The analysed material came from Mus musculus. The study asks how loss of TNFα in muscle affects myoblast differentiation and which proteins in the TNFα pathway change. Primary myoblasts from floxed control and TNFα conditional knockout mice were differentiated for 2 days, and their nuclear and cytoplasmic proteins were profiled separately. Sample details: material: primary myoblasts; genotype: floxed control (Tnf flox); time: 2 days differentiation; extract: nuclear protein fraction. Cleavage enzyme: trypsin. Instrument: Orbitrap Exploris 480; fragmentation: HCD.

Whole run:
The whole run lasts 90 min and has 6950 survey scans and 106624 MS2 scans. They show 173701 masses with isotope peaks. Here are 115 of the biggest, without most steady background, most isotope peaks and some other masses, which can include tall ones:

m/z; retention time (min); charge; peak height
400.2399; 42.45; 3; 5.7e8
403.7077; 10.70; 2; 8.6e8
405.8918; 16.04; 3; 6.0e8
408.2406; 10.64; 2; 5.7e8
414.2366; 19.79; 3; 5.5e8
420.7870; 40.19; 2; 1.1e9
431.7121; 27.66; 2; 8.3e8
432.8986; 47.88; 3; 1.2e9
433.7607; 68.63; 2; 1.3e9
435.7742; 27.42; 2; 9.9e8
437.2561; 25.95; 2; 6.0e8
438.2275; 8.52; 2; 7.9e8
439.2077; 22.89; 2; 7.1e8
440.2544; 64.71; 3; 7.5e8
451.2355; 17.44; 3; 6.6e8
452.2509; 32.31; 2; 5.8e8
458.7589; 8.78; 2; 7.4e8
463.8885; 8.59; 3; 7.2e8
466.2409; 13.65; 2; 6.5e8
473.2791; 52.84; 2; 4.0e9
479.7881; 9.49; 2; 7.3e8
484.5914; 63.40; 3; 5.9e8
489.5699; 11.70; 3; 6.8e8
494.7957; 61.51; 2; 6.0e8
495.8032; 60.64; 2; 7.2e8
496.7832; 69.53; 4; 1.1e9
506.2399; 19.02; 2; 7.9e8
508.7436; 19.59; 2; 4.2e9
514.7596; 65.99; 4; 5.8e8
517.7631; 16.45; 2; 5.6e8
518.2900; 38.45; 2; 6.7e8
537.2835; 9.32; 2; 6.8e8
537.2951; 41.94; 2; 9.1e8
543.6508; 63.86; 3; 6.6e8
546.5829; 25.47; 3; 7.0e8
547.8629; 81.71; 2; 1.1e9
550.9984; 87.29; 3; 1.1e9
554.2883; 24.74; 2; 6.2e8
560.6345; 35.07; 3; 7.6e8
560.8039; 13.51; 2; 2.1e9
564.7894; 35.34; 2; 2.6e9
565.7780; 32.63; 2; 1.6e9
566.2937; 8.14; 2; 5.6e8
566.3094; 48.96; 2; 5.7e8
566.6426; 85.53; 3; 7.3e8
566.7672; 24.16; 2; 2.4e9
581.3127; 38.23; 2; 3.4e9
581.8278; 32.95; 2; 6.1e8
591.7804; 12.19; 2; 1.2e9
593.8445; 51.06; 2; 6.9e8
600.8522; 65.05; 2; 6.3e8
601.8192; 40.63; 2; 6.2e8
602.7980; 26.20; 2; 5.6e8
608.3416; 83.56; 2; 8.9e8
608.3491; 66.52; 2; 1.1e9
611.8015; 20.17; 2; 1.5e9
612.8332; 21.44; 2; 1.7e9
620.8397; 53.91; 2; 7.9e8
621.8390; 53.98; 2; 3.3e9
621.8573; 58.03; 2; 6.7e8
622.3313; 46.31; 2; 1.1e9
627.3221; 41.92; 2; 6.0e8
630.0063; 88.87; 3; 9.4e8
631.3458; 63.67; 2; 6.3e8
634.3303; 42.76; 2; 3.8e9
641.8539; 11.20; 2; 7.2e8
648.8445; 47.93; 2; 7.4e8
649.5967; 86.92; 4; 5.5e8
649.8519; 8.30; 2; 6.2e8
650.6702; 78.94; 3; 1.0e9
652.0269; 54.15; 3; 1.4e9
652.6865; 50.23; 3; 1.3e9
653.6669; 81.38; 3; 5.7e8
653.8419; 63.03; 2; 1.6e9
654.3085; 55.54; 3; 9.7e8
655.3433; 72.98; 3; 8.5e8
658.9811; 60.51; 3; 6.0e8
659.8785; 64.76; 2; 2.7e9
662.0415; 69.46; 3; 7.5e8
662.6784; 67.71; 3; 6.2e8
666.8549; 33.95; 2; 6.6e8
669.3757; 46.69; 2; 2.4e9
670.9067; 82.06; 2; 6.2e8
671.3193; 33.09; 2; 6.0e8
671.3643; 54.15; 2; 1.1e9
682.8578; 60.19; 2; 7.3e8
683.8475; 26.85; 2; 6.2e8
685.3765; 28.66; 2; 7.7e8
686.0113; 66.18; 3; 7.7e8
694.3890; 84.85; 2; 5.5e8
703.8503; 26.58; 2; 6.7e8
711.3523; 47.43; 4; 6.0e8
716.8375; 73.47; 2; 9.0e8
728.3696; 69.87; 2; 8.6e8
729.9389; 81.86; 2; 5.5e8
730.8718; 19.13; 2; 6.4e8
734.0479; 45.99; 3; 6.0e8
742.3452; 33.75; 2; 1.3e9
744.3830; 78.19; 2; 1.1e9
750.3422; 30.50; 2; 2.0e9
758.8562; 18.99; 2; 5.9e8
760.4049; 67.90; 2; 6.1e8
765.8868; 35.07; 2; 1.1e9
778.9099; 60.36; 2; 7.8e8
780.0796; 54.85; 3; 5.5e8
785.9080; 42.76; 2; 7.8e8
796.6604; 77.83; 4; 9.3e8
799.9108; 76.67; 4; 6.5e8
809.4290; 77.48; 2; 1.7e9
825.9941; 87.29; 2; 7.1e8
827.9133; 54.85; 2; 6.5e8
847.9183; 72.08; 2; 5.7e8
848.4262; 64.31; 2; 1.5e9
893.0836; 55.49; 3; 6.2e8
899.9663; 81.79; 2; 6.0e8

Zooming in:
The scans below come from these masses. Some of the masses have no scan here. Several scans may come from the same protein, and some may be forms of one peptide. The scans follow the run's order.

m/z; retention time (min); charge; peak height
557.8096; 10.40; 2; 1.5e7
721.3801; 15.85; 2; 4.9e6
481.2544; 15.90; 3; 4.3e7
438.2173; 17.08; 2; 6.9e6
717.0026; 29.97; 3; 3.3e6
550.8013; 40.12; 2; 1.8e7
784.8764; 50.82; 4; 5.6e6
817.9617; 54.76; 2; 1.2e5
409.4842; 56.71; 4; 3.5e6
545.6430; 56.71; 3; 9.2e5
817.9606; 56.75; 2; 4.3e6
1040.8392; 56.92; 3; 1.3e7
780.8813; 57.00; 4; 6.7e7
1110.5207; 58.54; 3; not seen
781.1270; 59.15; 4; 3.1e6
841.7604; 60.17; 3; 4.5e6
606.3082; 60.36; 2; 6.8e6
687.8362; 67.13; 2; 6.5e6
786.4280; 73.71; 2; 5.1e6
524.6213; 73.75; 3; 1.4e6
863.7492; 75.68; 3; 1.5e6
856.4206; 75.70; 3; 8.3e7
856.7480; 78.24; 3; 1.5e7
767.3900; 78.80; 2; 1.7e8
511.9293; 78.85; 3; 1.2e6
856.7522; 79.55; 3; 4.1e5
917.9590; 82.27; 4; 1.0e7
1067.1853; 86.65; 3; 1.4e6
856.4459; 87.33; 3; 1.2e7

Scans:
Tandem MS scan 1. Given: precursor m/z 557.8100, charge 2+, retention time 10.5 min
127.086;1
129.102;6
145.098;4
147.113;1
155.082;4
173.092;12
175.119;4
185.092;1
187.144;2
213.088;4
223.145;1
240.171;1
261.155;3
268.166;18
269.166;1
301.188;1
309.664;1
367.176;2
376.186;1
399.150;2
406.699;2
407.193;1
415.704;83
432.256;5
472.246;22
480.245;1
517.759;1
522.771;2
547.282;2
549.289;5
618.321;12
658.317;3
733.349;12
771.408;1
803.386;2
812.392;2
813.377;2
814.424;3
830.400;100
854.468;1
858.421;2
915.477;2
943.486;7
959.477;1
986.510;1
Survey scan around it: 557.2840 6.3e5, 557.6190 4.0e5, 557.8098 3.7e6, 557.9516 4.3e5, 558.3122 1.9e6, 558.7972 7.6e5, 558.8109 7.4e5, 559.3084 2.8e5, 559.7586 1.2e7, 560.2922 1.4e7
Labelled peaks:
m/z 129.102: y1-18
m/z 147.113: y1
m/z 261.155: y2
m/z 301.188: b3
m/z 376.186: y3
m/z 549.289: p-17(2+)
m/z 814.424: y7
m/z 854.468: b8
m/z 915.477: y8
m/z 986.510: y9
Putative IDs:
  KATPEIVDNK (highly likely)
Likely co-fragmented peptide: ATLPDADKER, 2+, precursor 558.29. Ions: b2 173.092, y1 175.119, y3 432.256, y4 547.282, y5 618.321, y6 733.349, y7 830.400, y8 943.486

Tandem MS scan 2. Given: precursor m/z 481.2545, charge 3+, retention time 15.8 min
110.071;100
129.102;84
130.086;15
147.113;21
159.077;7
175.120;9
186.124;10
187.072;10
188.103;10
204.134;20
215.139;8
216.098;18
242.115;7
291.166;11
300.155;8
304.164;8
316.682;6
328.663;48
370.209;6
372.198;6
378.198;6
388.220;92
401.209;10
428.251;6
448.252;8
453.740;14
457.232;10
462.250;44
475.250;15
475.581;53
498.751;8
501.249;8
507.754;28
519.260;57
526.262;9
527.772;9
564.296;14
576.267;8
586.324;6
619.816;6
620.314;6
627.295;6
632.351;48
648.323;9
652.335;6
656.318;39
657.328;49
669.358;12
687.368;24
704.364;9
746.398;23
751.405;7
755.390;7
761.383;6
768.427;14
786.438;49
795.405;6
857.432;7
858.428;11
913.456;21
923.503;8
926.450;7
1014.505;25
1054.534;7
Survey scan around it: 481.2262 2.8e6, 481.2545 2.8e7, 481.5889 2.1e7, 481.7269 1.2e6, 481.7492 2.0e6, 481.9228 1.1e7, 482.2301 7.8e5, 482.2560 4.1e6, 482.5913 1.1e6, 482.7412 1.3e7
Labelled peaks:
m/z 110.071: imm H
m/z 129.102: y1-18
m/z 130.086: y1-17
m/z 147.113: y1
m/z 159.077: int. TG
m/z 186.124: b2
m/z 187.072: int. GE
m/z 204.134: y2
m/z 215.139: int. IT
m/z 242.115: int. PSG
m/z 291.166: y3
m/z 300.155: int. GEI
m/z 328.663: y6(2+)
m/z 370.209: y4-18
m/z 378.198: y7(2+)
m/z 388.220: y4
m/z 428.251: b4
m/z 453.740: b9-17(2+)
m/z 457.232: y9(2+)
m/z 462.250: b9(2+)
m/z 475.250: p-18(3+)
m/z 475.581: p-17(3+)
m/z 498.751: y10-18(2+)
m/z 501.249: y5-18
m/z 507.754: y10(2+)
m/z 519.260: y5
m/z 527.772: b10(2+)
m/z 564.296: y11(2+)
m/z 586.324: b6
m/z 619.816: b12(2+)
m/z 620.314: y12-17(2+)
m/z 648.323: b13(2+)
m/z 656.318: y6
m/z 657.328: y13(2+)
m/z 669.358: b7-18
m/z 687.368: b7
m/z 755.390: y7
m/z 768.427: b8-18
m/z 786.438: b8
m/z 913.456: y9
m/z 923.503: b9
m/z 1014.505: y10
m/z 1054.534: b10
Putative IDs:
  KGEITGTVHMPSGK (almost certain)

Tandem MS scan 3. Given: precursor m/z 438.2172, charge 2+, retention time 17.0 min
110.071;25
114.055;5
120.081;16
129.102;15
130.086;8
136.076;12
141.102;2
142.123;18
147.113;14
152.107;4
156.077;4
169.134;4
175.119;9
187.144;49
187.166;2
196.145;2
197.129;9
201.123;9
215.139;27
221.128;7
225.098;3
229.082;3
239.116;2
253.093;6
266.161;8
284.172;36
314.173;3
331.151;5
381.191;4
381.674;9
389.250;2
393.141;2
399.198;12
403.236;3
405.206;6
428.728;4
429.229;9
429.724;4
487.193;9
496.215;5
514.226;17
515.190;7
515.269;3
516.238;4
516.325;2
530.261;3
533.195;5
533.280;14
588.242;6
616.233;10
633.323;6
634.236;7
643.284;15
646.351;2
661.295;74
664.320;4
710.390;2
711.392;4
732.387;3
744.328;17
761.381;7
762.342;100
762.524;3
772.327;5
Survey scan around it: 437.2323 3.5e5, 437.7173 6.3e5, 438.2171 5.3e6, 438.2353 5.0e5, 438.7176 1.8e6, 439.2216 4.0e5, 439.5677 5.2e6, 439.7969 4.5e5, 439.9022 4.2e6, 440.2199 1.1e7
Labelled peaks:
m/z 110.071: imm H
m/z 120.081: imm F
m/z 129.102: y1-18
m/z 130.086: y1-17
m/z 147.113: y1
m/z 187.144: a2
m/z 197.129: b2-18
m/z 215.139: b2
m/z 225.098: int. DH-28
m/z 253.093: int. DH
m/z 266.161: y2-18
m/z 284.172: y2
m/z 331.151: y5(2+)
m/z 381.191: y3-18
m/z 381.674: y6(2+)
m/z 399.198: y3
m/z 496.215: y4-18
m/z 514.226: y4
m/z 515.190: int. FDDH
m/z 643.284: y5-18
m/z 661.295: y5
m/z 744.328: y6-18
m/z 762.342: y6
Putative IDs:
  ITFDDHK (almost certain)

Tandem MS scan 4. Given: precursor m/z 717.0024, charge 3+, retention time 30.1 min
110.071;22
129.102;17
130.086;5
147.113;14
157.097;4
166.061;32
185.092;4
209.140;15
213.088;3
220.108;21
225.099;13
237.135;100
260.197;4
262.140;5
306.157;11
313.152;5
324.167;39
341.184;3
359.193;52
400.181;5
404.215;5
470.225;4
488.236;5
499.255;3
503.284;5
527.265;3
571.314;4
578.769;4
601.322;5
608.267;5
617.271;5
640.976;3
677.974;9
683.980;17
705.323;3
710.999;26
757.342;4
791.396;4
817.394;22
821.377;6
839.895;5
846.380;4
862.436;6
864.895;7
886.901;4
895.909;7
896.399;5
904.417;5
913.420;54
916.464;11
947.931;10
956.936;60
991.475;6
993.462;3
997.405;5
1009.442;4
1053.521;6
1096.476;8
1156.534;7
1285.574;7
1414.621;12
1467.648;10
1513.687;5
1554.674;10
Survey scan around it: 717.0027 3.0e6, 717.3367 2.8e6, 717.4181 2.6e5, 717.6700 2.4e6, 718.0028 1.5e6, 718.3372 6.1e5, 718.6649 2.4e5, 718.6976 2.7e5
Labelled peaks:
m/z 110.071: imm H
m/z 129.102: y1-18
m/z 130.086: y1-17
m/z 147.113: y1
m/z 157.097: int. SP-28
m/z 185.092: int. SP
m/z 209.140: a2
m/z 213.088: int. PD
m/z 225.099: int. HS
m/z 237.135: b2
m/z 262.140: y2
m/z 306.157: b3-18
m/z 313.152: int. PSGA
m/z 324.167: b3
m/z 341.184: y3-18
m/z 359.193: y3
m/z 470.225: y4-18
m/z 488.236: y4
m/z 527.265: y9(2+)
m/z 578.769: y10(2+)
m/z 601.322: y5
m/z 608.267: b12-18(2+)
m/z 617.271: b12(2+)
m/z 683.980: y19(3+)
m/z 710.999: p-18(3+)
m/z 757.342: y13(2+)
m/z 817.394: y7
m/z 821.377: y15(2+)
m/z 864.895: y16(2+)
m/z 886.901: b17-18(2+)
m/z 895.909: b17(2+)
m/z 904.417: y17-18(2+)
m/z 913.420: y17(2+)
m/z 916.464: y8
m/z 947.931: y18-18(2+)
m/z 956.936: y18(2+)
m/z 993.462: b10
m/z 1053.521: y9
m/z 1096.476: b11
m/z 1156.534: y10
m/z 1285.574: y11
m/z 1414.621: y12
m/z 1513.687: y13
Putative IDs:
  VHSPSGAVEECHVSELEPDK (almost certain)

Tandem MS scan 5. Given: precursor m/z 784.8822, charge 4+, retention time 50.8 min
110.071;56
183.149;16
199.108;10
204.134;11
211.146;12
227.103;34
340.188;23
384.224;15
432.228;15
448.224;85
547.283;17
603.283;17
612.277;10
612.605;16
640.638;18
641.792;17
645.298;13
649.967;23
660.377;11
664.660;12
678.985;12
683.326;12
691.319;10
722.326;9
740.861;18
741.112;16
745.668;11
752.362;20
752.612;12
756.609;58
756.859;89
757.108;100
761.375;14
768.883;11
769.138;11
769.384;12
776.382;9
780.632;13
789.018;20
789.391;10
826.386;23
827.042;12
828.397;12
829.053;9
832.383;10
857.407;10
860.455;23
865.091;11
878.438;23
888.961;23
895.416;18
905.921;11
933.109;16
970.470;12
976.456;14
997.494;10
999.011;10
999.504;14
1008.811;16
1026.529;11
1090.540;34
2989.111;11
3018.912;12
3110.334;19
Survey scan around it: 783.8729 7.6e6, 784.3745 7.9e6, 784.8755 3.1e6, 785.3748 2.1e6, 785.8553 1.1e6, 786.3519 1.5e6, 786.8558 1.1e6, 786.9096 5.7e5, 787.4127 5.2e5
Labelled peaks:
m/z 110.071: imm H
m/z 183.149: a2
m/z 204.134: y2
m/z 211.146: b2
m/z 340.188: b3
m/z 384.224: y4-64
m/z 448.224: y4
m/z 547.283: y5
m/z 641.792: b12(2+)
m/z 649.967: b19(3+)
m/z 660.377: y6
m/z 664.660: y19(3+)
m/z 691.319: b13(2+)
m/z 756.609: y29(4+)
m/z 756.859: y29(4+) 13C
m/z 757.108: y29(4+) 13C2
m/z 768.883: p-64(4+)
m/z 769.138: p-64(4+) 13C
m/z 769.384: p-64(4+) 13C2
m/z 780.632: p-17(4+)
m/z 826.386: b24(3+)
m/z 828.397: y24(3+)
m/z 857.407: y25(3+)
m/z 860.455: y8
m/z 878.438: y17(2+)
m/z 895.416: y26(3+)
m/z 905.921: b18(2+)
m/z 933.109: y27(3+)
m/z 1090.540: y10
Putative IDs:
  IPEINSSDMSAHVTSPSGHVTEAEIVPM[Oxidation]GK (almost certain)

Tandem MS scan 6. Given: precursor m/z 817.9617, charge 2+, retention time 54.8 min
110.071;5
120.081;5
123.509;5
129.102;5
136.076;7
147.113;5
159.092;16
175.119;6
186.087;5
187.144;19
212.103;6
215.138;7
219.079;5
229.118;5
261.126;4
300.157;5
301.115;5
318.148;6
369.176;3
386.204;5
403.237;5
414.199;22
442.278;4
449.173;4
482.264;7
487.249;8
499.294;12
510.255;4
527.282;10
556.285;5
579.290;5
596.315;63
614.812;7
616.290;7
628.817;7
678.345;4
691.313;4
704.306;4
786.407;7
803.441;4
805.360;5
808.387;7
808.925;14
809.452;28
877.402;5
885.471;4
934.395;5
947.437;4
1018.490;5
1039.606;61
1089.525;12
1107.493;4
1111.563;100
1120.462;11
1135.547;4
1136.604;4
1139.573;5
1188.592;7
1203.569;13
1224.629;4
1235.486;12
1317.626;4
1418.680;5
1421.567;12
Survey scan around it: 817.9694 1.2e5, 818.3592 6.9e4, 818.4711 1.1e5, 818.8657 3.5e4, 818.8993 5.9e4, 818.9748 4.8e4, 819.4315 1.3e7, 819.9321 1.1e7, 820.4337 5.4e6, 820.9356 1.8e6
Labelled peaks: no ion series assigned
Putative IDs: none found

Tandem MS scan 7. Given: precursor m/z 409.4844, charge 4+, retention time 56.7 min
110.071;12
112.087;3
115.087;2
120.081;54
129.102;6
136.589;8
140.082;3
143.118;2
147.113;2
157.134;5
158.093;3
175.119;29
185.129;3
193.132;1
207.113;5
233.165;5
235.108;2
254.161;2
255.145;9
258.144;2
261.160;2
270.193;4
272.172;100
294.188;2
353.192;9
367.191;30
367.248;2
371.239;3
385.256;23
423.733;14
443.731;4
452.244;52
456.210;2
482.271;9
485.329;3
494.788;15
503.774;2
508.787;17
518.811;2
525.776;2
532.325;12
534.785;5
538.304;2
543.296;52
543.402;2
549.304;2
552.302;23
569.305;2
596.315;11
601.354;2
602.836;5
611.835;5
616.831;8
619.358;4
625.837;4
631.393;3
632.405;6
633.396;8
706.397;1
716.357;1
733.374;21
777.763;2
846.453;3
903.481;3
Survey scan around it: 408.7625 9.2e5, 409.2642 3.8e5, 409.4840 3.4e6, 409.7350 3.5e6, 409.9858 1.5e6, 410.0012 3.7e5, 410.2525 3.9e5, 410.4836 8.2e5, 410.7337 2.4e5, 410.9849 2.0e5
Labelled peaks:
m/z 110.071: imm H
m/z 112.087: imm R-17
m/z 120.081: imm F
m/z 136.589: y2(2+)
m/z 158.093: y1-17
m/z 175.119: y1
m/z 193.132: y3(2+)
m/z 207.113: int. SF-28
m/z 233.165: int. FI-28
m/z 235.108: int. SF
m/z 254.161: y2-18
m/z 255.145: y2-17
m/z 258.144: int. GIS
m/z 261.160: int. FI
m/z 270.193: b2
m/z 272.172: y2
m/z 367.191: b6(2+)
m/z 367.248: b3
m/z 385.256: y3
m/z 423.733: b7(2+)
m/z 443.731: b8-17(2+)
m/z 452.244: b8(2+)
m/z 482.271: b4
m/z 508.787: b9(2+)
m/z 532.325: y4
m/z 543.296: b10-18(2+)
m/z 552.302: b10(2+)
m/z 596.315: b5
m/z 616.831: b11-18(2+)
m/z 619.358: y5
m/z 625.837: b11(2+)
m/z 733.374: b6
m/z 846.453: b7
m/z 903.481: b8
Putative IDs:
  RLPN[Deamidated]NHIGISFIPR (highly likely)
  RLPNN[Deamidated]HIGISFIPR (less likely)
The fragments leave the site open.

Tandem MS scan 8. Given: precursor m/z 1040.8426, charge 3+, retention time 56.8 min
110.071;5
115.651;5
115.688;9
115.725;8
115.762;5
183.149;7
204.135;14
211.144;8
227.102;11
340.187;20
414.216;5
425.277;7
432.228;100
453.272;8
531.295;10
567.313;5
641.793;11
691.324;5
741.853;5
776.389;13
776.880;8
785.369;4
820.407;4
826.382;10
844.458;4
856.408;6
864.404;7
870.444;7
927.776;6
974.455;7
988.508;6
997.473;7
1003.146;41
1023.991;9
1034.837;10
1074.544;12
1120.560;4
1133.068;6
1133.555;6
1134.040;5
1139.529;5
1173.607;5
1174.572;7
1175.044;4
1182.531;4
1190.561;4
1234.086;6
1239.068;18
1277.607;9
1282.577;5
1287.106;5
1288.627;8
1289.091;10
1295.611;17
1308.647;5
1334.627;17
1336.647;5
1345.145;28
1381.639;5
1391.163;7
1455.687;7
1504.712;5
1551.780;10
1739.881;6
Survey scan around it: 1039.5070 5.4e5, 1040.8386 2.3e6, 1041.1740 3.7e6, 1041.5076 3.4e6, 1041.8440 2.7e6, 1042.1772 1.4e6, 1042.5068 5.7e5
Compared with scan 5, the neutral mass is about 15.99 Da lighter. Recurring here: that scan's b2, b3, b12(2+), b13(2+) and y2. Moved by the same mass, divided by the ion's charge: that scan's y4 to 432.228, y5 to 531.295, y8 to 844.458, y10 to 1074.544, y17(2+) to 870.444.
Labelled peaks:
m/z 110.071: imm H
m/z 183.149: a2
m/z 204.135: y2
m/z 211.144: b2
m/z 227.102: int. PE
m/z 340.187: b3
m/z 414.216: y8-17(2+)
m/z 425.277: a4
m/z 432.228: y4
m/z 453.272: b4
m/z 531.295: y5
m/z 567.313: b5
m/z 641.793: b12(2+)
m/z 691.324: b13(2+)
m/z 741.853: b14(2+)
m/z 776.389: y15(2+)
m/z 785.369: b15(2+)
m/z 844.458: y8
m/z 856.408: b8
m/z 870.444: y17(2+)
m/z 927.776: y27(3+)
m/z 974.455: b19(2+)
m/z 988.508: y19(2+)
m/z 1003.146: y29(3+)
m/z 1023.991: b20(2+)
m/z 1034.837: p-18(3+)
m/z 1074.544: y10
m/z 1133.068: y22(2+)
m/z 1173.607: y11
m/z 1190.561: y23(2+)
m/z 1234.086: y24(2+)
m/z 1239.068: b24(2+)
m/z 1277.607: y25(2+)
m/z 1282.577: b12
m/z 1287.106: b25-17(2+)
m/z 1295.611: b25(2+)
m/z 1334.627: y26(2+)
m/z 1336.647: b26-17(2+)
m/z 1345.145: b26(2+)
m/z 1381.639: b13
m/z 1391.163: y27(2+)
m/z 1455.687: y28(2+)
m/z 1551.780: y15
m/z 1739.881: y17
Putative IDs:
  IPEINSSDMSAHVTSPSGHVTEAEIVPMGK (almost certain)

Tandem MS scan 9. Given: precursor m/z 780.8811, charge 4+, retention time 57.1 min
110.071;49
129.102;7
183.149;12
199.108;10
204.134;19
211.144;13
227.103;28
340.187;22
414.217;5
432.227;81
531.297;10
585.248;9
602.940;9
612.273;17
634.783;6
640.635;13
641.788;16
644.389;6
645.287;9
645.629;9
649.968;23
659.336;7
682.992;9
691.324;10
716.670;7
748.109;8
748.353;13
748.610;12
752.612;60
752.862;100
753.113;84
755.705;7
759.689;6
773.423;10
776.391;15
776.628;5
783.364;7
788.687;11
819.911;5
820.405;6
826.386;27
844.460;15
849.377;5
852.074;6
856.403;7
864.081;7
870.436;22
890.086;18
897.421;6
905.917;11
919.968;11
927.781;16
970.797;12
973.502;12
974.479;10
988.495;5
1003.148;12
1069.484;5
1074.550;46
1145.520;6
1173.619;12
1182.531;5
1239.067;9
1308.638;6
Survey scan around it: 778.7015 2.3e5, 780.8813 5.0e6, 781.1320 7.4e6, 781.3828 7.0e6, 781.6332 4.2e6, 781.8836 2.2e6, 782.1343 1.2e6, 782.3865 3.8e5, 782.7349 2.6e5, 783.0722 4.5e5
The same neutral mass as scan 8, in a different charge state and at about the same time. Shared peaks include that scan's y8, y10, y11, y15(2+), y17(2+), y19(2+), y27(3+) and y29(3+).
Labelled peaks:
m/z 110.071: imm H
m/z 129.102: y1-18
m/z 183.149: a2
m/z 199.108: int. PE-28
m/z 204.134: y2
m/z 211.144: b2
m/z 227.103: int. PE
m/z 340.187: b3
m/z 414.217: y8-17(2+)
m/z 432.227: y4
m/z 531.297: y5
m/z 641.788: b12(2+)
m/z 649.968: b19(3+)
m/z 659.336: y19(3+)
m/z 682.992: b20(3+)
m/z 691.324: b13(2+)
m/z 716.670: b21(3+)
m/z 752.612: y29(4+)
m/z 752.862: y29(4+) 13C
m/z 753.113: y29(4+) 13C2
m/z 755.705: y22(3+)
m/z 759.689: b22(3+)
m/z 773.423: y7
m/z 776.391: y15(2+)
m/z 776.628: p-17(4+)
m/z 783.364: b23(3+)
m/z 819.911: y16(2+)
m/z 826.386: b24(3+)
m/z 844.460: y8
m/z 852.074: y25(3+)
m/z 856.403: b8
m/z 864.081: b25(3+)
m/z 870.436: y17(2+)
m/z 890.086: y26(3+)
m/z 905.917: b18(2+)
m/z 919.968: y18(2+)
m/z 927.781: y27(3+)
m/z 970.797: y28(3+)
m/z 973.502: y9
m/z 988.495: y19(2+)
m/z 1003.148: y29(3+)
m/z 1074.550: y10
m/z 1145.520: b11
m/z 1173.619: y11
m/z 1239.067: b24(2+)
Putative IDs:
  IPEINSSDMSAHVTSPSGHVTEAEIVPMGK (almost certain)

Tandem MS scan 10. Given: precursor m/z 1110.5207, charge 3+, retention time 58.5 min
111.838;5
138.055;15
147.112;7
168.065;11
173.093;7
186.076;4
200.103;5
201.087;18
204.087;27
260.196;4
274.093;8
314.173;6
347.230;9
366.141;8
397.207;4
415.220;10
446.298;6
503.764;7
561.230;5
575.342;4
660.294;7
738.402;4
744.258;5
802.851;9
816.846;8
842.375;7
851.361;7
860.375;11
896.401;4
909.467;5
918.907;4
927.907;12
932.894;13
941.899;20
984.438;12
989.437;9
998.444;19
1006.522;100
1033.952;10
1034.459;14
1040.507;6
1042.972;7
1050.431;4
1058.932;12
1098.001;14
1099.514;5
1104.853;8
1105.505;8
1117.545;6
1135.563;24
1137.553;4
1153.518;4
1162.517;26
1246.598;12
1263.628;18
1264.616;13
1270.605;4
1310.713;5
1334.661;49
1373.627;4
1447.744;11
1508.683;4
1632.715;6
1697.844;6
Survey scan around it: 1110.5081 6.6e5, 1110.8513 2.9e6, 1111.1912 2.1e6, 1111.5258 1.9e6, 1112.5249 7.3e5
Labelled peaks:
m/z 147.112: y1
m/z 173.093: a2
m/z 200.103: int. AQ
m/z 201.087: b2
m/z 260.196: y2
m/z 314.173: b3
m/z 347.230: y3
m/z 397.207: b4-18
m/z 415.220: b4
m/z 446.298: y4
m/z 503.764: y9(2+)
m/z 561.230: int. PGNYE
m/z 575.342: y5
m/z 738.402: y6
m/z 816.846: b15(2+)
m/z 851.361: b16-18(2+)
m/z 860.375: b16(2+)
m/z 909.467: y8
m/z 932.894: b17-18(2+)
m/z 941.899: b17(2+)
m/z 989.437: b18-18(2+)
m/z 998.444: b18(2+)
m/z 1006.522: y9
m/z 1033.952: b19(2+)
m/z 1034.459: b19(2+) 13C
m/z 1098.001: b20(2+)
m/z 1104.853: p-17(3+)
m/z 1117.545: y10-18
m/z 1135.563: y10
m/z 1153.518: b21-18(2+)
m/z 1162.517: b21(2+)
m/z 1246.598: y11-17
m/z 1263.628: y11
m/z 1334.661: y12
m/z 1447.744: y13
m/z 1508.683: y27(2+)
m/z 1632.715: b15
m/z 1697.844: y15
Putative IDs:
  AEITFDDHKN[Deamidated]GSC[Carbamidomethyl]GVSYIAQEPGNYEVSIK (highly likely)

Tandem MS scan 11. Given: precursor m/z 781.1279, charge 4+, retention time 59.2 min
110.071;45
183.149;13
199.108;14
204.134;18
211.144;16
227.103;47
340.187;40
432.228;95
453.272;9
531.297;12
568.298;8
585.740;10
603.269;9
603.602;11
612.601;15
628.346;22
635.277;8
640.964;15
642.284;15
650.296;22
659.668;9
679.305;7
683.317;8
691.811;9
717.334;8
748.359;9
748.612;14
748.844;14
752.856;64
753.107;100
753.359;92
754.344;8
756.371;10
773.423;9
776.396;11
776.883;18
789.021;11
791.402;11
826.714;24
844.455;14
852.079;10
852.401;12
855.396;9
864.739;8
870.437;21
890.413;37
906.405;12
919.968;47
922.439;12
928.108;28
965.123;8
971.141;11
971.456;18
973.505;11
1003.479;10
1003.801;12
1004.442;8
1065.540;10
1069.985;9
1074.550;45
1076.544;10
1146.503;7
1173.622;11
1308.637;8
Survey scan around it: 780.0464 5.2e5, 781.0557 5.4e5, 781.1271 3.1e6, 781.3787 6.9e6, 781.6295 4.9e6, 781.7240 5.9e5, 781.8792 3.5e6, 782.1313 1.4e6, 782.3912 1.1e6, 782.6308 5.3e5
Relative to scan 8, the neutral mass is about 0.98 Da heavier. Recurring here: that scan's y2, y4, y5, y8, y10, y11, y15(2+) and y17(2+). Shifted by that mass, divided by the ion's charge: that scan's b5 to 568.298, b12(2+) to 642.284, b13(2+) to 691.811, y27(3+) to 928.108, y29(3+) to 1003.479.
Labelled peaks:
m/z 110.071: imm H
m/z 183.149: a2
m/z 199.108: int. PE-28
m/z 204.134: y2
m/z 211.144: b2
m/z 227.103: int. PE
m/z 340.187: b3
m/z 432.228: y4
m/z 453.272: b4
m/z 531.297: y5
m/z 568.298: b5
m/z 642.284: b12(2+)
m/z 650.296: b19(3+)
m/z 683.317: b20(3+)
m/z 691.811: b13(2+)
m/z 752.856: y29(4+)
m/z 753.107: y29(4+) 13C
m/z 753.359: y29(4+) 13C2
m/z 773.423: y7
m/z 776.396: y15(2+)
m/z 826.714: b24(3+)
m/z 844.455: y8
m/z 870.437: y17(2+)
m/z 890.413: y26(3+)
m/z 906.405: b18(2+)
m/z 919.968: y18(2+)
m/z 928.108: y27(3+)
m/z 973.505: y9
m/z 1003.479: y29(3+)
m/z 1074.550: y10
m/z 1146.503: b11
m/z 1173.622: y11
Putative IDs:
  IPEIN[Deamidated]SSDMSAHVTSPSGHVTEAEIVPMGK (highly likely)

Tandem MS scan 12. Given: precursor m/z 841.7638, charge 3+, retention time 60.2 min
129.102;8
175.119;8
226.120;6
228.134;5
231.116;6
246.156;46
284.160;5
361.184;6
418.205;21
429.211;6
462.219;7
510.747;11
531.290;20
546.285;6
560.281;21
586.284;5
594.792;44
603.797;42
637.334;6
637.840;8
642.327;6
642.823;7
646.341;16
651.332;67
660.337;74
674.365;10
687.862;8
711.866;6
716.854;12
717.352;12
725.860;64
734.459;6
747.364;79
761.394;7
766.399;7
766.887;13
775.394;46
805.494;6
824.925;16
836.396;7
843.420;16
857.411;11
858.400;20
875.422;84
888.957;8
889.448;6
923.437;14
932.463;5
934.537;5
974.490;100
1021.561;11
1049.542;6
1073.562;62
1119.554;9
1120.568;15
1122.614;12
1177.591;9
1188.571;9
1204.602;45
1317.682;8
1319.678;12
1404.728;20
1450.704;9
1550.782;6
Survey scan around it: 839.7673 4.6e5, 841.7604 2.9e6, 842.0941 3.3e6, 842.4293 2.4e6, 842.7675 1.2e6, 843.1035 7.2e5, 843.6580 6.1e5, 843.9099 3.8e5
Labelled peaks:
m/z 175.119: y1
m/z 226.120: b2-18
m/z 228.134: int. VQ
m/z 231.116: int. MV
m/z 246.156: y2
m/z 284.160: int. SPV
m/z 361.184: y3
m/z 418.205: y4
m/z 429.211: y8-18(2+)
m/z 462.219: b9(2+)
m/z 510.747: b10(2+)
m/z 531.290: y5
m/z 560.281: b11(2+)
m/z 594.792: b12-18(2+)
m/z 603.797: b12(2+)
m/z 642.327: y6-18
m/z 660.337: y6
m/z 716.854: b14-18(2+)
m/z 717.352: b14-17(2+)
m/z 725.860: b14(2+)
m/z 747.364: y7
m/z 766.887: b15-17(2+)
m/z 775.394: b15(2+)
m/z 824.925: b16(2+)
m/z 836.396: b8
m/z 857.411: y8-18
m/z 858.400: y8-17
m/z 875.422: y8
m/z 888.957: b17(2+)
m/z 923.437: b9
m/z 932.463: b18(2+)
m/z 974.490: y9
m/z 1073.562: y10
m/z 1119.554: b11
m/z 1188.571: b12-18
m/z 1204.602: y11
m/z 1317.682: y12
m/z 1319.678: b13
m/z 1404.728: y13
m/z 1450.704: b14
Putative IDs:
  KN[Deamidated]GNHVANSPVSIMVVQSEIGDAR (more likely than not)
  KNGN[Deamidated]HVANSPVSIMVVQSEIGDAR (less likely)
The fragments leave the site open.

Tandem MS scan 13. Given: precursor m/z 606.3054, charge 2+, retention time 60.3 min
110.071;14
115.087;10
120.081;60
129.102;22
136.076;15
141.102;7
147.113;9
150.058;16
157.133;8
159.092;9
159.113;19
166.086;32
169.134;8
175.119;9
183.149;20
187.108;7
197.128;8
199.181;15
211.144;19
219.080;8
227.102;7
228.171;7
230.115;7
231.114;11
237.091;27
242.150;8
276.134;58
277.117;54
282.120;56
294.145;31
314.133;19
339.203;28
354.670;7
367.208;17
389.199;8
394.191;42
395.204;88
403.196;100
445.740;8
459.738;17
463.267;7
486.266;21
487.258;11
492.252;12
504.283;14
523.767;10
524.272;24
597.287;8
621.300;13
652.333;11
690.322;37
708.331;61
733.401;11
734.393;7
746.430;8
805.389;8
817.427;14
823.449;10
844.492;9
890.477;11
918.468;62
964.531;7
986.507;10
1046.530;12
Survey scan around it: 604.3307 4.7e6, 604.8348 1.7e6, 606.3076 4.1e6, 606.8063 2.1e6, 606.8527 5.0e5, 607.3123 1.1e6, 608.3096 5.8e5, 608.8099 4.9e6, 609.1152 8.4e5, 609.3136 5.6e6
Labelled peaks:
m/z 110.071: imm H
m/z 120.081: imm F
m/z 166.086: y1
m/z 183.149: int. IP-28
m/z 211.144: int. IP
m/z 227.102: int. PE
m/z 242.150: int. LQ
m/z 276.134: y2-18
m/z 277.117: y2-17
m/z 282.120: b3
m/z 294.145: y2
m/z 314.133: int. PES
m/z 339.203: int. PLQ
m/z 354.670: b7(2+)
m/z 367.208: a4
m/z 394.191: b8-18(2+)
m/z 395.204: b4
m/z 403.196: b8(2+)
m/z 459.738: b9(2+)
m/z 487.258: y4-17
m/z 492.252: b5
m/z 504.283: y4
m/z 523.767: b10(2+)
m/z 524.272: int. PESPL
m/z 621.300: b6
m/z 652.333: int. PESPLQ
m/z 690.322: b7-18
m/z 708.331: b7
m/z 805.389: b8
m/z 890.477: a9
m/z 918.468: b9
m/z 1046.530: b10
Putative IDs:
  GSHIPESPLQF (almost certain)

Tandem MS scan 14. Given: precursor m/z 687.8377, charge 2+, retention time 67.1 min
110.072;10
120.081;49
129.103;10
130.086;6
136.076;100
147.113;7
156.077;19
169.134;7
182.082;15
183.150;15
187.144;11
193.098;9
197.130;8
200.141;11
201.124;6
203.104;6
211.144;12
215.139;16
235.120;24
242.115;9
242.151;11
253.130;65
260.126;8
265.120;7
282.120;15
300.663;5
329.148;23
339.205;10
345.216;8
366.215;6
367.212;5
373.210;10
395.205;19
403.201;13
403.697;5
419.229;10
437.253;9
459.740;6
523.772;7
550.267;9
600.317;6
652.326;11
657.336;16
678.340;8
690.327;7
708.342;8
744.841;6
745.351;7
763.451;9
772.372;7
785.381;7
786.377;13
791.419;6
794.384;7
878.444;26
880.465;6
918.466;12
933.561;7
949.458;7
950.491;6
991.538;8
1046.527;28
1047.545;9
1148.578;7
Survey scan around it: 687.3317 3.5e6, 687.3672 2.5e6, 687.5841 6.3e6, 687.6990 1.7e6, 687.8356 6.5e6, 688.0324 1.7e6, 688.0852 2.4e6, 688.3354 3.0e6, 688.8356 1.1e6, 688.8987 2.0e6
Against scan 13, the neutral mass is about 163.06 Da heavier. Recurring here: scan 13's b3, b4, b7, b8(2+), b9, b9(2+), b10 and b10(2+). Moved by the same mass: scan 13's y1 to 329.148 (y2 here).
Labelled peaks:
m/z 110.072: imm H
m/z 120.081: imm F
m/z 136.076: imm Y
m/z 182.082: y1
m/z 282.120: b3
m/z 329.148: y2
m/z 339.205: int. PLQ
m/z 367.212: a4
m/z 395.205: b4
m/z 403.201: b8(2+)
m/z 459.740: b9(2+)
m/z 523.772: b10(2+)
m/z 690.327: b7-18
m/z 708.342: b7
m/z 918.466: b9
m/z 1046.527: b10
Putative IDs:
  GSHIPESPLQFY (almost certain)

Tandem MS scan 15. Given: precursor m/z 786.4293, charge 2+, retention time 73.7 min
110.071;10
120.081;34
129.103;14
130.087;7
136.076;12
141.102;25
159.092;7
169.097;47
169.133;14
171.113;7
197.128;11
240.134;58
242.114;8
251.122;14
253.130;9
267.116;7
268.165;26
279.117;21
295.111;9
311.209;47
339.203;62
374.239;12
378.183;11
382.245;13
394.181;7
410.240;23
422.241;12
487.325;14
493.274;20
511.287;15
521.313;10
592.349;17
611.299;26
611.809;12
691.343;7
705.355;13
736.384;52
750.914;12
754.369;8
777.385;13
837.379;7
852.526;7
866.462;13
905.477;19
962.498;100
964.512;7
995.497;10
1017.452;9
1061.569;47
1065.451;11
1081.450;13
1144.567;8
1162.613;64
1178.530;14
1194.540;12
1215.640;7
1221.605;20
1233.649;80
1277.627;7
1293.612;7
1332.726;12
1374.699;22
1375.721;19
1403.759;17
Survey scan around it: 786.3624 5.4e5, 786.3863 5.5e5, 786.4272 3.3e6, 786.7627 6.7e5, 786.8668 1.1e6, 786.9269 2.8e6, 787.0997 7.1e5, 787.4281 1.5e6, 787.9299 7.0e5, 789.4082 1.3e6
Labelled peaks:
m/z 129.103: y1-18
m/z 130.087: y1-17
m/z 141.102: a2
m/z 169.097: b2
m/z 171.113: int. AV
m/z 240.134: b3
m/z 268.165: int. PAV
m/z 311.209: a4
m/z 339.203: b4
m/z 374.239: y3
m/z 382.245: a5
m/z 410.240: b5
m/z 487.325: y4
m/z 493.274: b6-18
m/z 511.287: b6
m/z 592.349: b7-18
m/z 705.355: y6
m/z 750.914: y15(2+)
m/z 905.477: y8
m/z 962.498: y9
m/z 1061.569: y10
m/z 1162.613: y11
m/z 1215.640: y12-18
m/z 1233.649: y12
m/z 1332.726: y13
m/z 1403.759: y14
Putative IDs:
  APAVATVGSICDLNLK (almost certain)

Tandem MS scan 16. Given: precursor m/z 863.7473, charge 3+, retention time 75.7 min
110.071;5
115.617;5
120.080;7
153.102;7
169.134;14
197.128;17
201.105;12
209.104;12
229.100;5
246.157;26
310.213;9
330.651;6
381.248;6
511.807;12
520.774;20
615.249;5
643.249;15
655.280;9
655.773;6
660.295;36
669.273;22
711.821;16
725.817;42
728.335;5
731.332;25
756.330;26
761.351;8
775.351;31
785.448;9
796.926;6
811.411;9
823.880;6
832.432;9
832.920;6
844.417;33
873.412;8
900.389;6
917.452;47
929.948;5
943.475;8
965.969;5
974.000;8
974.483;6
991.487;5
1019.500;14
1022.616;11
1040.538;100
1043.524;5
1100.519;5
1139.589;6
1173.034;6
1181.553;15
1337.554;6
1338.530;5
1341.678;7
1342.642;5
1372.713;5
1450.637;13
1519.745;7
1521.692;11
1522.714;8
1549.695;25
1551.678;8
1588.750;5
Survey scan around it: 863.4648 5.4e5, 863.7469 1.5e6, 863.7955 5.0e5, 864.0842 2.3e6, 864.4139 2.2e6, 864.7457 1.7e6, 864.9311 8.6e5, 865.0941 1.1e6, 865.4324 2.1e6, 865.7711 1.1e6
Labelled peaks:
m/z 110.071: imm H
m/z 120.080: imm F
m/z 169.134: int. VP-28
m/z 197.128: int. VP
m/z 246.157: y2
m/z 310.213: int. LVP
m/z 330.651: y6(2+)
m/z 381.248: int. PVIA
m/z 520.774: y10(2+)
m/z 615.249: a5
m/z 643.249: b5
m/z 660.295: y6
m/z 669.273: b11(2+)
m/z 725.817: b12(2+)
m/z 728.335: a6
m/z 731.332: y7
m/z 756.330: b6
m/z 775.351: b13(2+)
m/z 823.880: b14(2+)
m/z 844.417: y8
m/z 873.412: b15(2+)
m/z 917.452: y17(2+)
m/z 929.948: b16(2+)
m/z 943.475: y9
m/z 974.000: y18(2+)
m/z 1040.538: y10
m/z 1337.554: b11
m/z 1450.637: b12
m/z 1521.692: a13
m/z 1549.695: b13
Putative IDs:
  FNDEHIPDSPYLVPVIAPSDDAR plus a sodium ion in place of a proton (+21.982 Da), site not determined (about even)

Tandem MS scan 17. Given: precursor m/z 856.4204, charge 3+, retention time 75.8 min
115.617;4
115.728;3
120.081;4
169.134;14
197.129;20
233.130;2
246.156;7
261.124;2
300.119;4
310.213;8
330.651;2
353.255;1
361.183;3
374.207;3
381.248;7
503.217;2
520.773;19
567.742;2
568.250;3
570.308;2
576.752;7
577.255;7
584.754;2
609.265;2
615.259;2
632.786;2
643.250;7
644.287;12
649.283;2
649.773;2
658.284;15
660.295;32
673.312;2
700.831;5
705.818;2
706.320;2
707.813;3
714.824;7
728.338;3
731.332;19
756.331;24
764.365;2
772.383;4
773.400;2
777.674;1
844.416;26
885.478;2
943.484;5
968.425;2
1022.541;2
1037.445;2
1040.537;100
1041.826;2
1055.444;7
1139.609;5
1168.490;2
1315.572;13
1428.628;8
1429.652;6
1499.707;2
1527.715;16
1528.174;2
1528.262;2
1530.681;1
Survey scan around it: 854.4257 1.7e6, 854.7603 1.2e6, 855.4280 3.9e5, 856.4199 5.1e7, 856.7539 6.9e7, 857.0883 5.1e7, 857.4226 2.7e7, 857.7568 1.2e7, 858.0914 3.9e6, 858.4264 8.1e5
Labelled peaks:
m/z 120.081: imm F
m/z 169.134: int. VP-28
m/z 197.129: int. VP
m/z 233.130: int. PY-28
m/z 246.156: y2
m/z 261.124: int. PY
m/z 300.119: int. PDS
m/z 310.213: int. LVP
m/z 330.651: y6(2+)
m/z 361.183: y3
m/z 374.207: int. PYL
m/z 381.248: int. PVIA
m/z 520.773: y10(2+)
m/z 567.742: b10-18(2+)
m/z 570.308: y11(2+)
m/z 576.752: b10(2+)
m/z 577.255: b10(2+) 13C
m/z 643.250: b5
m/z 649.283: b11-18(2+)
m/z 649.773: b11-17(2+)
m/z 658.284: b11(2+)
m/z 660.295: y6
m/z 705.818: b12-18(2+)
m/z 706.320: b12-17(2+)
m/z 714.824: b12(2+)
m/z 728.338: a6
m/z 731.332: y7
m/z 756.331: b6
m/z 764.365: b13(2+)
m/z 844.416: y8
m/z 943.484: y9
m/z 1040.537: y10
m/z 1055.444: b9
m/z 1139.609: y11
m/z 1315.572: b11
m/z 1527.715: b13
Putative IDs:
  FNDEHIPDSPYLVPVIAPSDDAR (almost certain)

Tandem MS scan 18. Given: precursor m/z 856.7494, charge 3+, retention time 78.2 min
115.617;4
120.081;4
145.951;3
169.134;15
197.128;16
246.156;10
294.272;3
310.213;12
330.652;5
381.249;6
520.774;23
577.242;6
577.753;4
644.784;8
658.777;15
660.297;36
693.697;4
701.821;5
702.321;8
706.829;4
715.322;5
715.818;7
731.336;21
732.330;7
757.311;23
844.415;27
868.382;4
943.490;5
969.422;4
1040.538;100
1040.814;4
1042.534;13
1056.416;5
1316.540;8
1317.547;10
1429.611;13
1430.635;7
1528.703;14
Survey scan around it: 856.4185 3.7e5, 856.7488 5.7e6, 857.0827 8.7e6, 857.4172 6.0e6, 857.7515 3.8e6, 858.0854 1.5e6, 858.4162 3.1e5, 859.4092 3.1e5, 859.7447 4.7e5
Relative to scan 17, the neutral mass is about 0.99 Da heavier. Recurring here: that scan's y2, y6, y6(2+), y7, y8, y9, y10 and y10(2+). Shifted by that mass, divided by the ion's charge: scan 17's b6 to 757.311, b9 to 1056.416, b10(2+) to 577.242, b11 to 1316.540, b11(2+) to 658.777.
Labelled peaks:
m/z 120.081: imm F
m/z 169.134: int. VP-28
m/z 197.128: int. VP
m/z 246.156: y2
m/z 310.213: int. LVP
m/z 330.652: y6(2+)
m/z 381.249: int. PVIA
m/z 520.774: y10(2+)
m/z 577.242: b10(2+)
m/z 658.777: b11(2+)
m/z 660.297: y6
m/z 715.322: b12(2+)
m/z 715.818: b12(2+) 13C
m/z 731.336: y7
m/z 757.311: b6
m/z 844.415: y8
m/z 943.490: y9
m/z 1040.538: y10
m/z 1056.416: b9
m/z 1316.540: b11
m/z 1317.547: b11 13C
m/z 1429.611: b12
m/z 1528.703: b13
Putative IDs:
  FN[Deamidated]DEHIPDSPYLVPVIAPSDDAR (highly likely)

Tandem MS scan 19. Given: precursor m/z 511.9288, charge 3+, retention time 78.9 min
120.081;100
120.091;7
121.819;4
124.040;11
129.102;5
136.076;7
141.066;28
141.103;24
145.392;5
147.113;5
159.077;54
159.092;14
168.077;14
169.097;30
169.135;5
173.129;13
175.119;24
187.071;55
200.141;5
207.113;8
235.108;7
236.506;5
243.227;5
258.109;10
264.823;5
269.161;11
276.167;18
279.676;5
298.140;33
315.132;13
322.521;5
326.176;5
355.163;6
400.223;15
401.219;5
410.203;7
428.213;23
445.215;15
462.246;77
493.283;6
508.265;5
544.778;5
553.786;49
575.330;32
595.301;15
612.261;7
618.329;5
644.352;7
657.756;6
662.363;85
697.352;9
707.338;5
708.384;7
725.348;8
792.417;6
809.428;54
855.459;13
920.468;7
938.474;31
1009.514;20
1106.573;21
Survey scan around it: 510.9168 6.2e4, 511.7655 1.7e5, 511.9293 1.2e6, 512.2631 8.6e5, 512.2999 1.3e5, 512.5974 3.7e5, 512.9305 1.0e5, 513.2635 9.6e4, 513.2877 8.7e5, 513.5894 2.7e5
Labelled peaks:
m/z 120.081: imm F
m/z 141.103: int. PA-28
m/z 159.077: a2
m/z 159.092: imm W
m/z 169.097: int. PA
m/z 175.119: y1
m/z 187.071: b2
m/z 207.113: int. FS-28
m/z 235.108: int. FS
m/z 258.109: b3
m/z 276.167: y2
m/z 298.140: int. PAE
m/z 315.132: b4
m/z 400.223: a5
m/z 401.219: int. IWT
m/z 410.203: b5-18
m/z 428.213: b5
m/z 445.215: y3-17
m/z 462.246: y3
m/z 544.778: y9-18(2+)
m/z 553.786: y9(2+)
m/z 575.330: y4
m/z 644.352: y5-18
m/z 662.363: y5
m/z 697.352: a8
m/z 707.338: b8-18
m/z 725.348: b8
m/z 809.428: y6
m/z 920.468: y7-18
m/z 938.474: y7
m/z 1009.514: y8
m/z 1106.573: y9
Putative IDs:
  GEAGIPAEFSIWTR (almost certain)

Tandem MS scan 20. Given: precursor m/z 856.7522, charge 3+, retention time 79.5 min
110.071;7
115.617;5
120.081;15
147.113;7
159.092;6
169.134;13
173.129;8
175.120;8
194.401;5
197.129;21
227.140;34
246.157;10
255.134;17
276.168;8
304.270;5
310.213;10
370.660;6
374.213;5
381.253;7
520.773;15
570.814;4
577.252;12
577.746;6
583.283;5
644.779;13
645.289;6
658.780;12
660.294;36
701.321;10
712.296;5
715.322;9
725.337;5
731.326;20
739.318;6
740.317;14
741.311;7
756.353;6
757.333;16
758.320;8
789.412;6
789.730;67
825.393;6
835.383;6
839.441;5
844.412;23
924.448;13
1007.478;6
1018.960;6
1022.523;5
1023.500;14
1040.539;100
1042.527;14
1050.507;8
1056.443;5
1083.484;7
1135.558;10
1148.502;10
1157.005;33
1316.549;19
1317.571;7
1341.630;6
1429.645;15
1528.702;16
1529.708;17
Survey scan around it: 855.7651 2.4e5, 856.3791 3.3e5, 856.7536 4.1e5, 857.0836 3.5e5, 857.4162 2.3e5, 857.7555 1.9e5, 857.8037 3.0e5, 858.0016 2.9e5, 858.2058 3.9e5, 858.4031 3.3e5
The same precursor as scan 18. Shared peaks include scan 18's b12(2+), b13, y2, y6, y7, y8, y10 and y10(2+).
Labelled peaks:
m/z 110.071: imm H
m/z 120.081: imm F
m/z 169.134: int. VP-28
m/z 175.120: y1
m/z 197.129: int. VP
m/z 246.157: y2
m/z 310.213: int. LVP
m/z 381.253: int. PVIA
m/z 520.773: y10(2+)
m/z 577.252: b10(2+)
m/z 658.780: b11(2+)
m/z 660.294: y6
m/z 715.322: b12(2+)
m/z 731.326: y7
m/z 739.318: b6-18
m/z 844.412: y8
m/z 1022.523: y10-18
m/z 1023.500: y10-17
m/z 1040.539: y10
m/z 1056.443: b9
m/z 1316.549: b11
m/z 1429.645: b12
m/z 1528.702: b13
m/z 1529.708: b13 13C
Putative IDs:
  FN[Deamidated]DEHIPDSPYLVPVIAPSDDAR (highly likely)

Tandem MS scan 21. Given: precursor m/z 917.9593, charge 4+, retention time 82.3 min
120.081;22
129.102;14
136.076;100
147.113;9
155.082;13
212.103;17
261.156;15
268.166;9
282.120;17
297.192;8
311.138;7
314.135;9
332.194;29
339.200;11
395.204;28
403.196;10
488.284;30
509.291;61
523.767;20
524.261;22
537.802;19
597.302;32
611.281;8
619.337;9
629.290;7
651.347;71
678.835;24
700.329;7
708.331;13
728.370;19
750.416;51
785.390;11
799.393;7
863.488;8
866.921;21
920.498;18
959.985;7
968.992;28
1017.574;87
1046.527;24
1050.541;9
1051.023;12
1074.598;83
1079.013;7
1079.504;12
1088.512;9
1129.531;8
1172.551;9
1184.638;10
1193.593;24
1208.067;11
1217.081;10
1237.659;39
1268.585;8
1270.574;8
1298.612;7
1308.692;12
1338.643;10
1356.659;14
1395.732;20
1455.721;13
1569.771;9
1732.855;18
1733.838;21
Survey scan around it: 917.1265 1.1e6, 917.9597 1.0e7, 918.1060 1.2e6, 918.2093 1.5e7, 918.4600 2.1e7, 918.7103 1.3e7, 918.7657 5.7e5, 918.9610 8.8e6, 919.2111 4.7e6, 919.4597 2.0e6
Relative to scan 14, this peptide measures about 2294.15 Da heavier. The peaks in common include scan 14's b3, b4, b7, b8(2+), b10 and b10(2+).
Labelled peaks:
m/z 120.081: imm F
m/z 129.102: y1-18
m/z 136.076: imm Y
m/z 147.113: y1
m/z 155.082: int. GP
m/z 212.103: int. PN
m/z 261.156: y2
m/z 268.166: int. PGL
m/z 282.120: b3
m/z 311.138: int. FY
m/z 314.135: int. PES
m/z 332.194: y3
m/z 395.204: b4
m/z 403.196: b8(2+)
m/z 488.284: y5
m/z 509.291: y10(2+)
m/z 523.767: b10(2+)
m/z 537.802: y11(2+)
m/z 597.302: b11(2+)
m/z 619.337: y12(2+)
m/z 651.347: y6
m/z 678.835: b12(2+)
m/z 708.331: b7
m/z 728.370: b13(2+)
m/z 750.416: y7
m/z 785.390: b14(2+)
m/z 866.921: b15(2+)
m/z 959.985: y20-18(2+)
m/z 968.992: y20(2+)
m/z 1017.574: y10
m/z 1046.527: b10
m/z 1074.598: y11
m/z 1079.013: b20-18(2+)
m/z 1079.504: b20-17(2+)
m/z 1172.551: b22-17(2+)
m/z 1193.593: b11
m/z 1208.067: b23-17(2+)
m/z 1237.659: y12
m/z 1308.692: y13
m/z 1338.643: b12-18
m/z 1356.659: b12
m/z 1395.732: y14
m/z 1455.721: b13
m/z 1569.771: b14
Putative IDs:
  GSHIPESPLQFYVNYPNSGSVSAYGPGLVYGVANK (almost certain)

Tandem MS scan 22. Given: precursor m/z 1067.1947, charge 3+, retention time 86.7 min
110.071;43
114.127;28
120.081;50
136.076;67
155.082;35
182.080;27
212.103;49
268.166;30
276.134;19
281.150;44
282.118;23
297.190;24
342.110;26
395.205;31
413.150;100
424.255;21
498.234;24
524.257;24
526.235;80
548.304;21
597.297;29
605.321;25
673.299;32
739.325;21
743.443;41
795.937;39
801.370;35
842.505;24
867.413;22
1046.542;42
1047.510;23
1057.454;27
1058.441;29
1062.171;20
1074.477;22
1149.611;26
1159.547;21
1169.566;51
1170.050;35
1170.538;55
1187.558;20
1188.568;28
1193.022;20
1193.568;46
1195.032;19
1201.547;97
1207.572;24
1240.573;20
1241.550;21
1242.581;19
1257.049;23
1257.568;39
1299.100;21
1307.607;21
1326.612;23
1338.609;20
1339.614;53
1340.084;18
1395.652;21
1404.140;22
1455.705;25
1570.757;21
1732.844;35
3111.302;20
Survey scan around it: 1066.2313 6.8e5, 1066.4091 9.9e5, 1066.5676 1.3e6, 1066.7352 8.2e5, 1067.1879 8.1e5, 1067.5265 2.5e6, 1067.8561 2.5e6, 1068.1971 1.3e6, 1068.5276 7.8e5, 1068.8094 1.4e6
Relative to scan 21, the neutral mass is about 469.25 Da lighter. Shared peaks include scan 21's b3, b4, b10, b11, b11(2+) and b13.
Labelled peaks:
m/z 110.071: imm H
m/z 120.081: imm F
m/z 136.076: imm Y
m/z 182.080: y1
m/z 212.103: int. GPG
m/z 268.166: int. PGL
m/z 281.150: y2
m/z 282.118: b3
m/z 395.205: b4
m/z 548.304: y5
m/z 597.297: b11(2+)
m/z 605.321: y6
m/z 1046.542: b10
m/z 1169.566: y12
m/z 1193.568: b11
m/z 1207.572: b23-18(2+)
m/z 1326.612: b25(2+)
m/z 1339.614: b12-17
m/z 1455.705: b13
m/z 1732.844: b15
Putative IDs:
  GSHIPESPLQFYVNYPNSGSVSAYGPGLVY (highly likely)

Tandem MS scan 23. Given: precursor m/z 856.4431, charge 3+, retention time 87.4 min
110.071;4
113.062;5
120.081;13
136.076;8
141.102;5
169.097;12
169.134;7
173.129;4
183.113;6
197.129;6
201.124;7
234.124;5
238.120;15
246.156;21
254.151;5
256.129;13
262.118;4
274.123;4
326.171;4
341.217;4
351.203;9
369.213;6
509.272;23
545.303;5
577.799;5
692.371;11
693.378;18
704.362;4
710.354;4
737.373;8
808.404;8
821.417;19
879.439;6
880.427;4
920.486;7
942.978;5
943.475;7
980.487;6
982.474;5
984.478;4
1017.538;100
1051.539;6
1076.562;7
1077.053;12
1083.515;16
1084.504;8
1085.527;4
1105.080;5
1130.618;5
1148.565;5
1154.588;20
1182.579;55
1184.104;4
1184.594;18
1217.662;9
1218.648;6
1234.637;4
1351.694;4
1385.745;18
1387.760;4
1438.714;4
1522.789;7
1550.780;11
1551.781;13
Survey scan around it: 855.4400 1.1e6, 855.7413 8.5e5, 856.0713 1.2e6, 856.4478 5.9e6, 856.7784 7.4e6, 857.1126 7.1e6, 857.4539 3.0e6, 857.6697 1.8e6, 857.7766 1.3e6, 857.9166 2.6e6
Labelled peaks: no ion series assigned
Putative IDs: unassigned

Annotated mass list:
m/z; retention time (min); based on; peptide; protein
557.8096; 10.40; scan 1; KATPEIVDNK; Flnb
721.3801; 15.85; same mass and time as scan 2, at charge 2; KGEITGTVHMPSGK; Flnb
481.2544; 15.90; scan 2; KGEITGTVHMPSGK; Flnb
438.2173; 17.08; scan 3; ITFDDHK; Flnb
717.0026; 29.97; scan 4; VHSPSGAVEECHVSELEPDK; Flnb
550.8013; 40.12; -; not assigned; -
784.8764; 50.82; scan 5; IPEINSSDMSAHVTSPSGHVTEAEIVPM[Oxidation]GK; Flnb
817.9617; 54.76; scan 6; not assigned; -
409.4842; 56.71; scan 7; RLPN[Deamidated]NHIGISFIPR (site uncertain); Flnb
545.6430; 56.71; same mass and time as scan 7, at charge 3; RLPN[Deamidated]NHIGISFIPR (site uncertain); Flnb
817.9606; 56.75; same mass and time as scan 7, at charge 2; RLPN[Deamidated]NHIGISFIPR (site uncertain); Flnb
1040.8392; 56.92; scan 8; IPEINSSDMSAHVTSPSGHVTEAEIVPMGK; Flnb
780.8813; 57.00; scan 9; IPEINSSDMSAHVTSPSGHVTEAEIVPMGK; Flnb
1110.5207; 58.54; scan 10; AEITFDDHKN[Deamidated]GSC[Carbamidomethyl]GVSYIAQEPGNYEVSIK; Flnb
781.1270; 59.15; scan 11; IPEIN[Deamidated]SSDMSAHVTSPSGHVTEAEIVPMGK; Flnb
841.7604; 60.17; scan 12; KN[Deamidated]GNHVANSPVSIMVVQSEIGDAR (site uncertain); Flnb
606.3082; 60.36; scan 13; GSHIPESPLQF; Flnb
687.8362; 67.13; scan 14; GSHIPESPLQFY; Flnb
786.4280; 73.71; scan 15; APAVATVGSICDLNLK; Flnb
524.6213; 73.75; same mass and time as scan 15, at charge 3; APAVATVGSICDLNLK; Flnb
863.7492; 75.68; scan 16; FNDEHIPDSPYLVPVIAPSDDAR, carrying a sodium ion in place of a proton (+21.982 Da) at an undetermined site (only a guess); Flnb, if the peptide is right
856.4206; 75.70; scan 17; FNDEHIPDSPYLVPVIAPSDDAR; Flnb
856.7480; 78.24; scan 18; FN[Deamidated]DEHIPDSPYLVPVIAPSDDAR; Flnb
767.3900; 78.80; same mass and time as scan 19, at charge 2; GEAGIPAEFSIWTR; Flnb
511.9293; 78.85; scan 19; GEAGIPAEFSIWTR; Flnb
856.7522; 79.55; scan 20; FN[Deamidated]DEHIPDSPYLVPVIAPSDDAR; Flnb
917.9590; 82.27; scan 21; GSHIPESPLQFYVNYPNSGSVSAYGPGLVYGVANK; Flnb
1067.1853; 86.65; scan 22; GSHIPESPLQFYVNYPNSGSVSAYGPGLVY; Flnb
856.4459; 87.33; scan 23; not assigned; -

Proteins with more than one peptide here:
- Scans 1, 2, 3, 4, 5, 7, 8, 9, 10, 11, 12, 13, 14, 15, 17, 18, 19, 20, 21 and 22: 15 peptides of Filamin-B (Flnb, Q80X90). These scans cover residues 1757-1780, 1804-1838, 1956-1969, 1980-2003, 2105-2150, 2206-2219, 2236-2288 and 2323-2342 of its 2602 residues. Scan 16 may belong here too.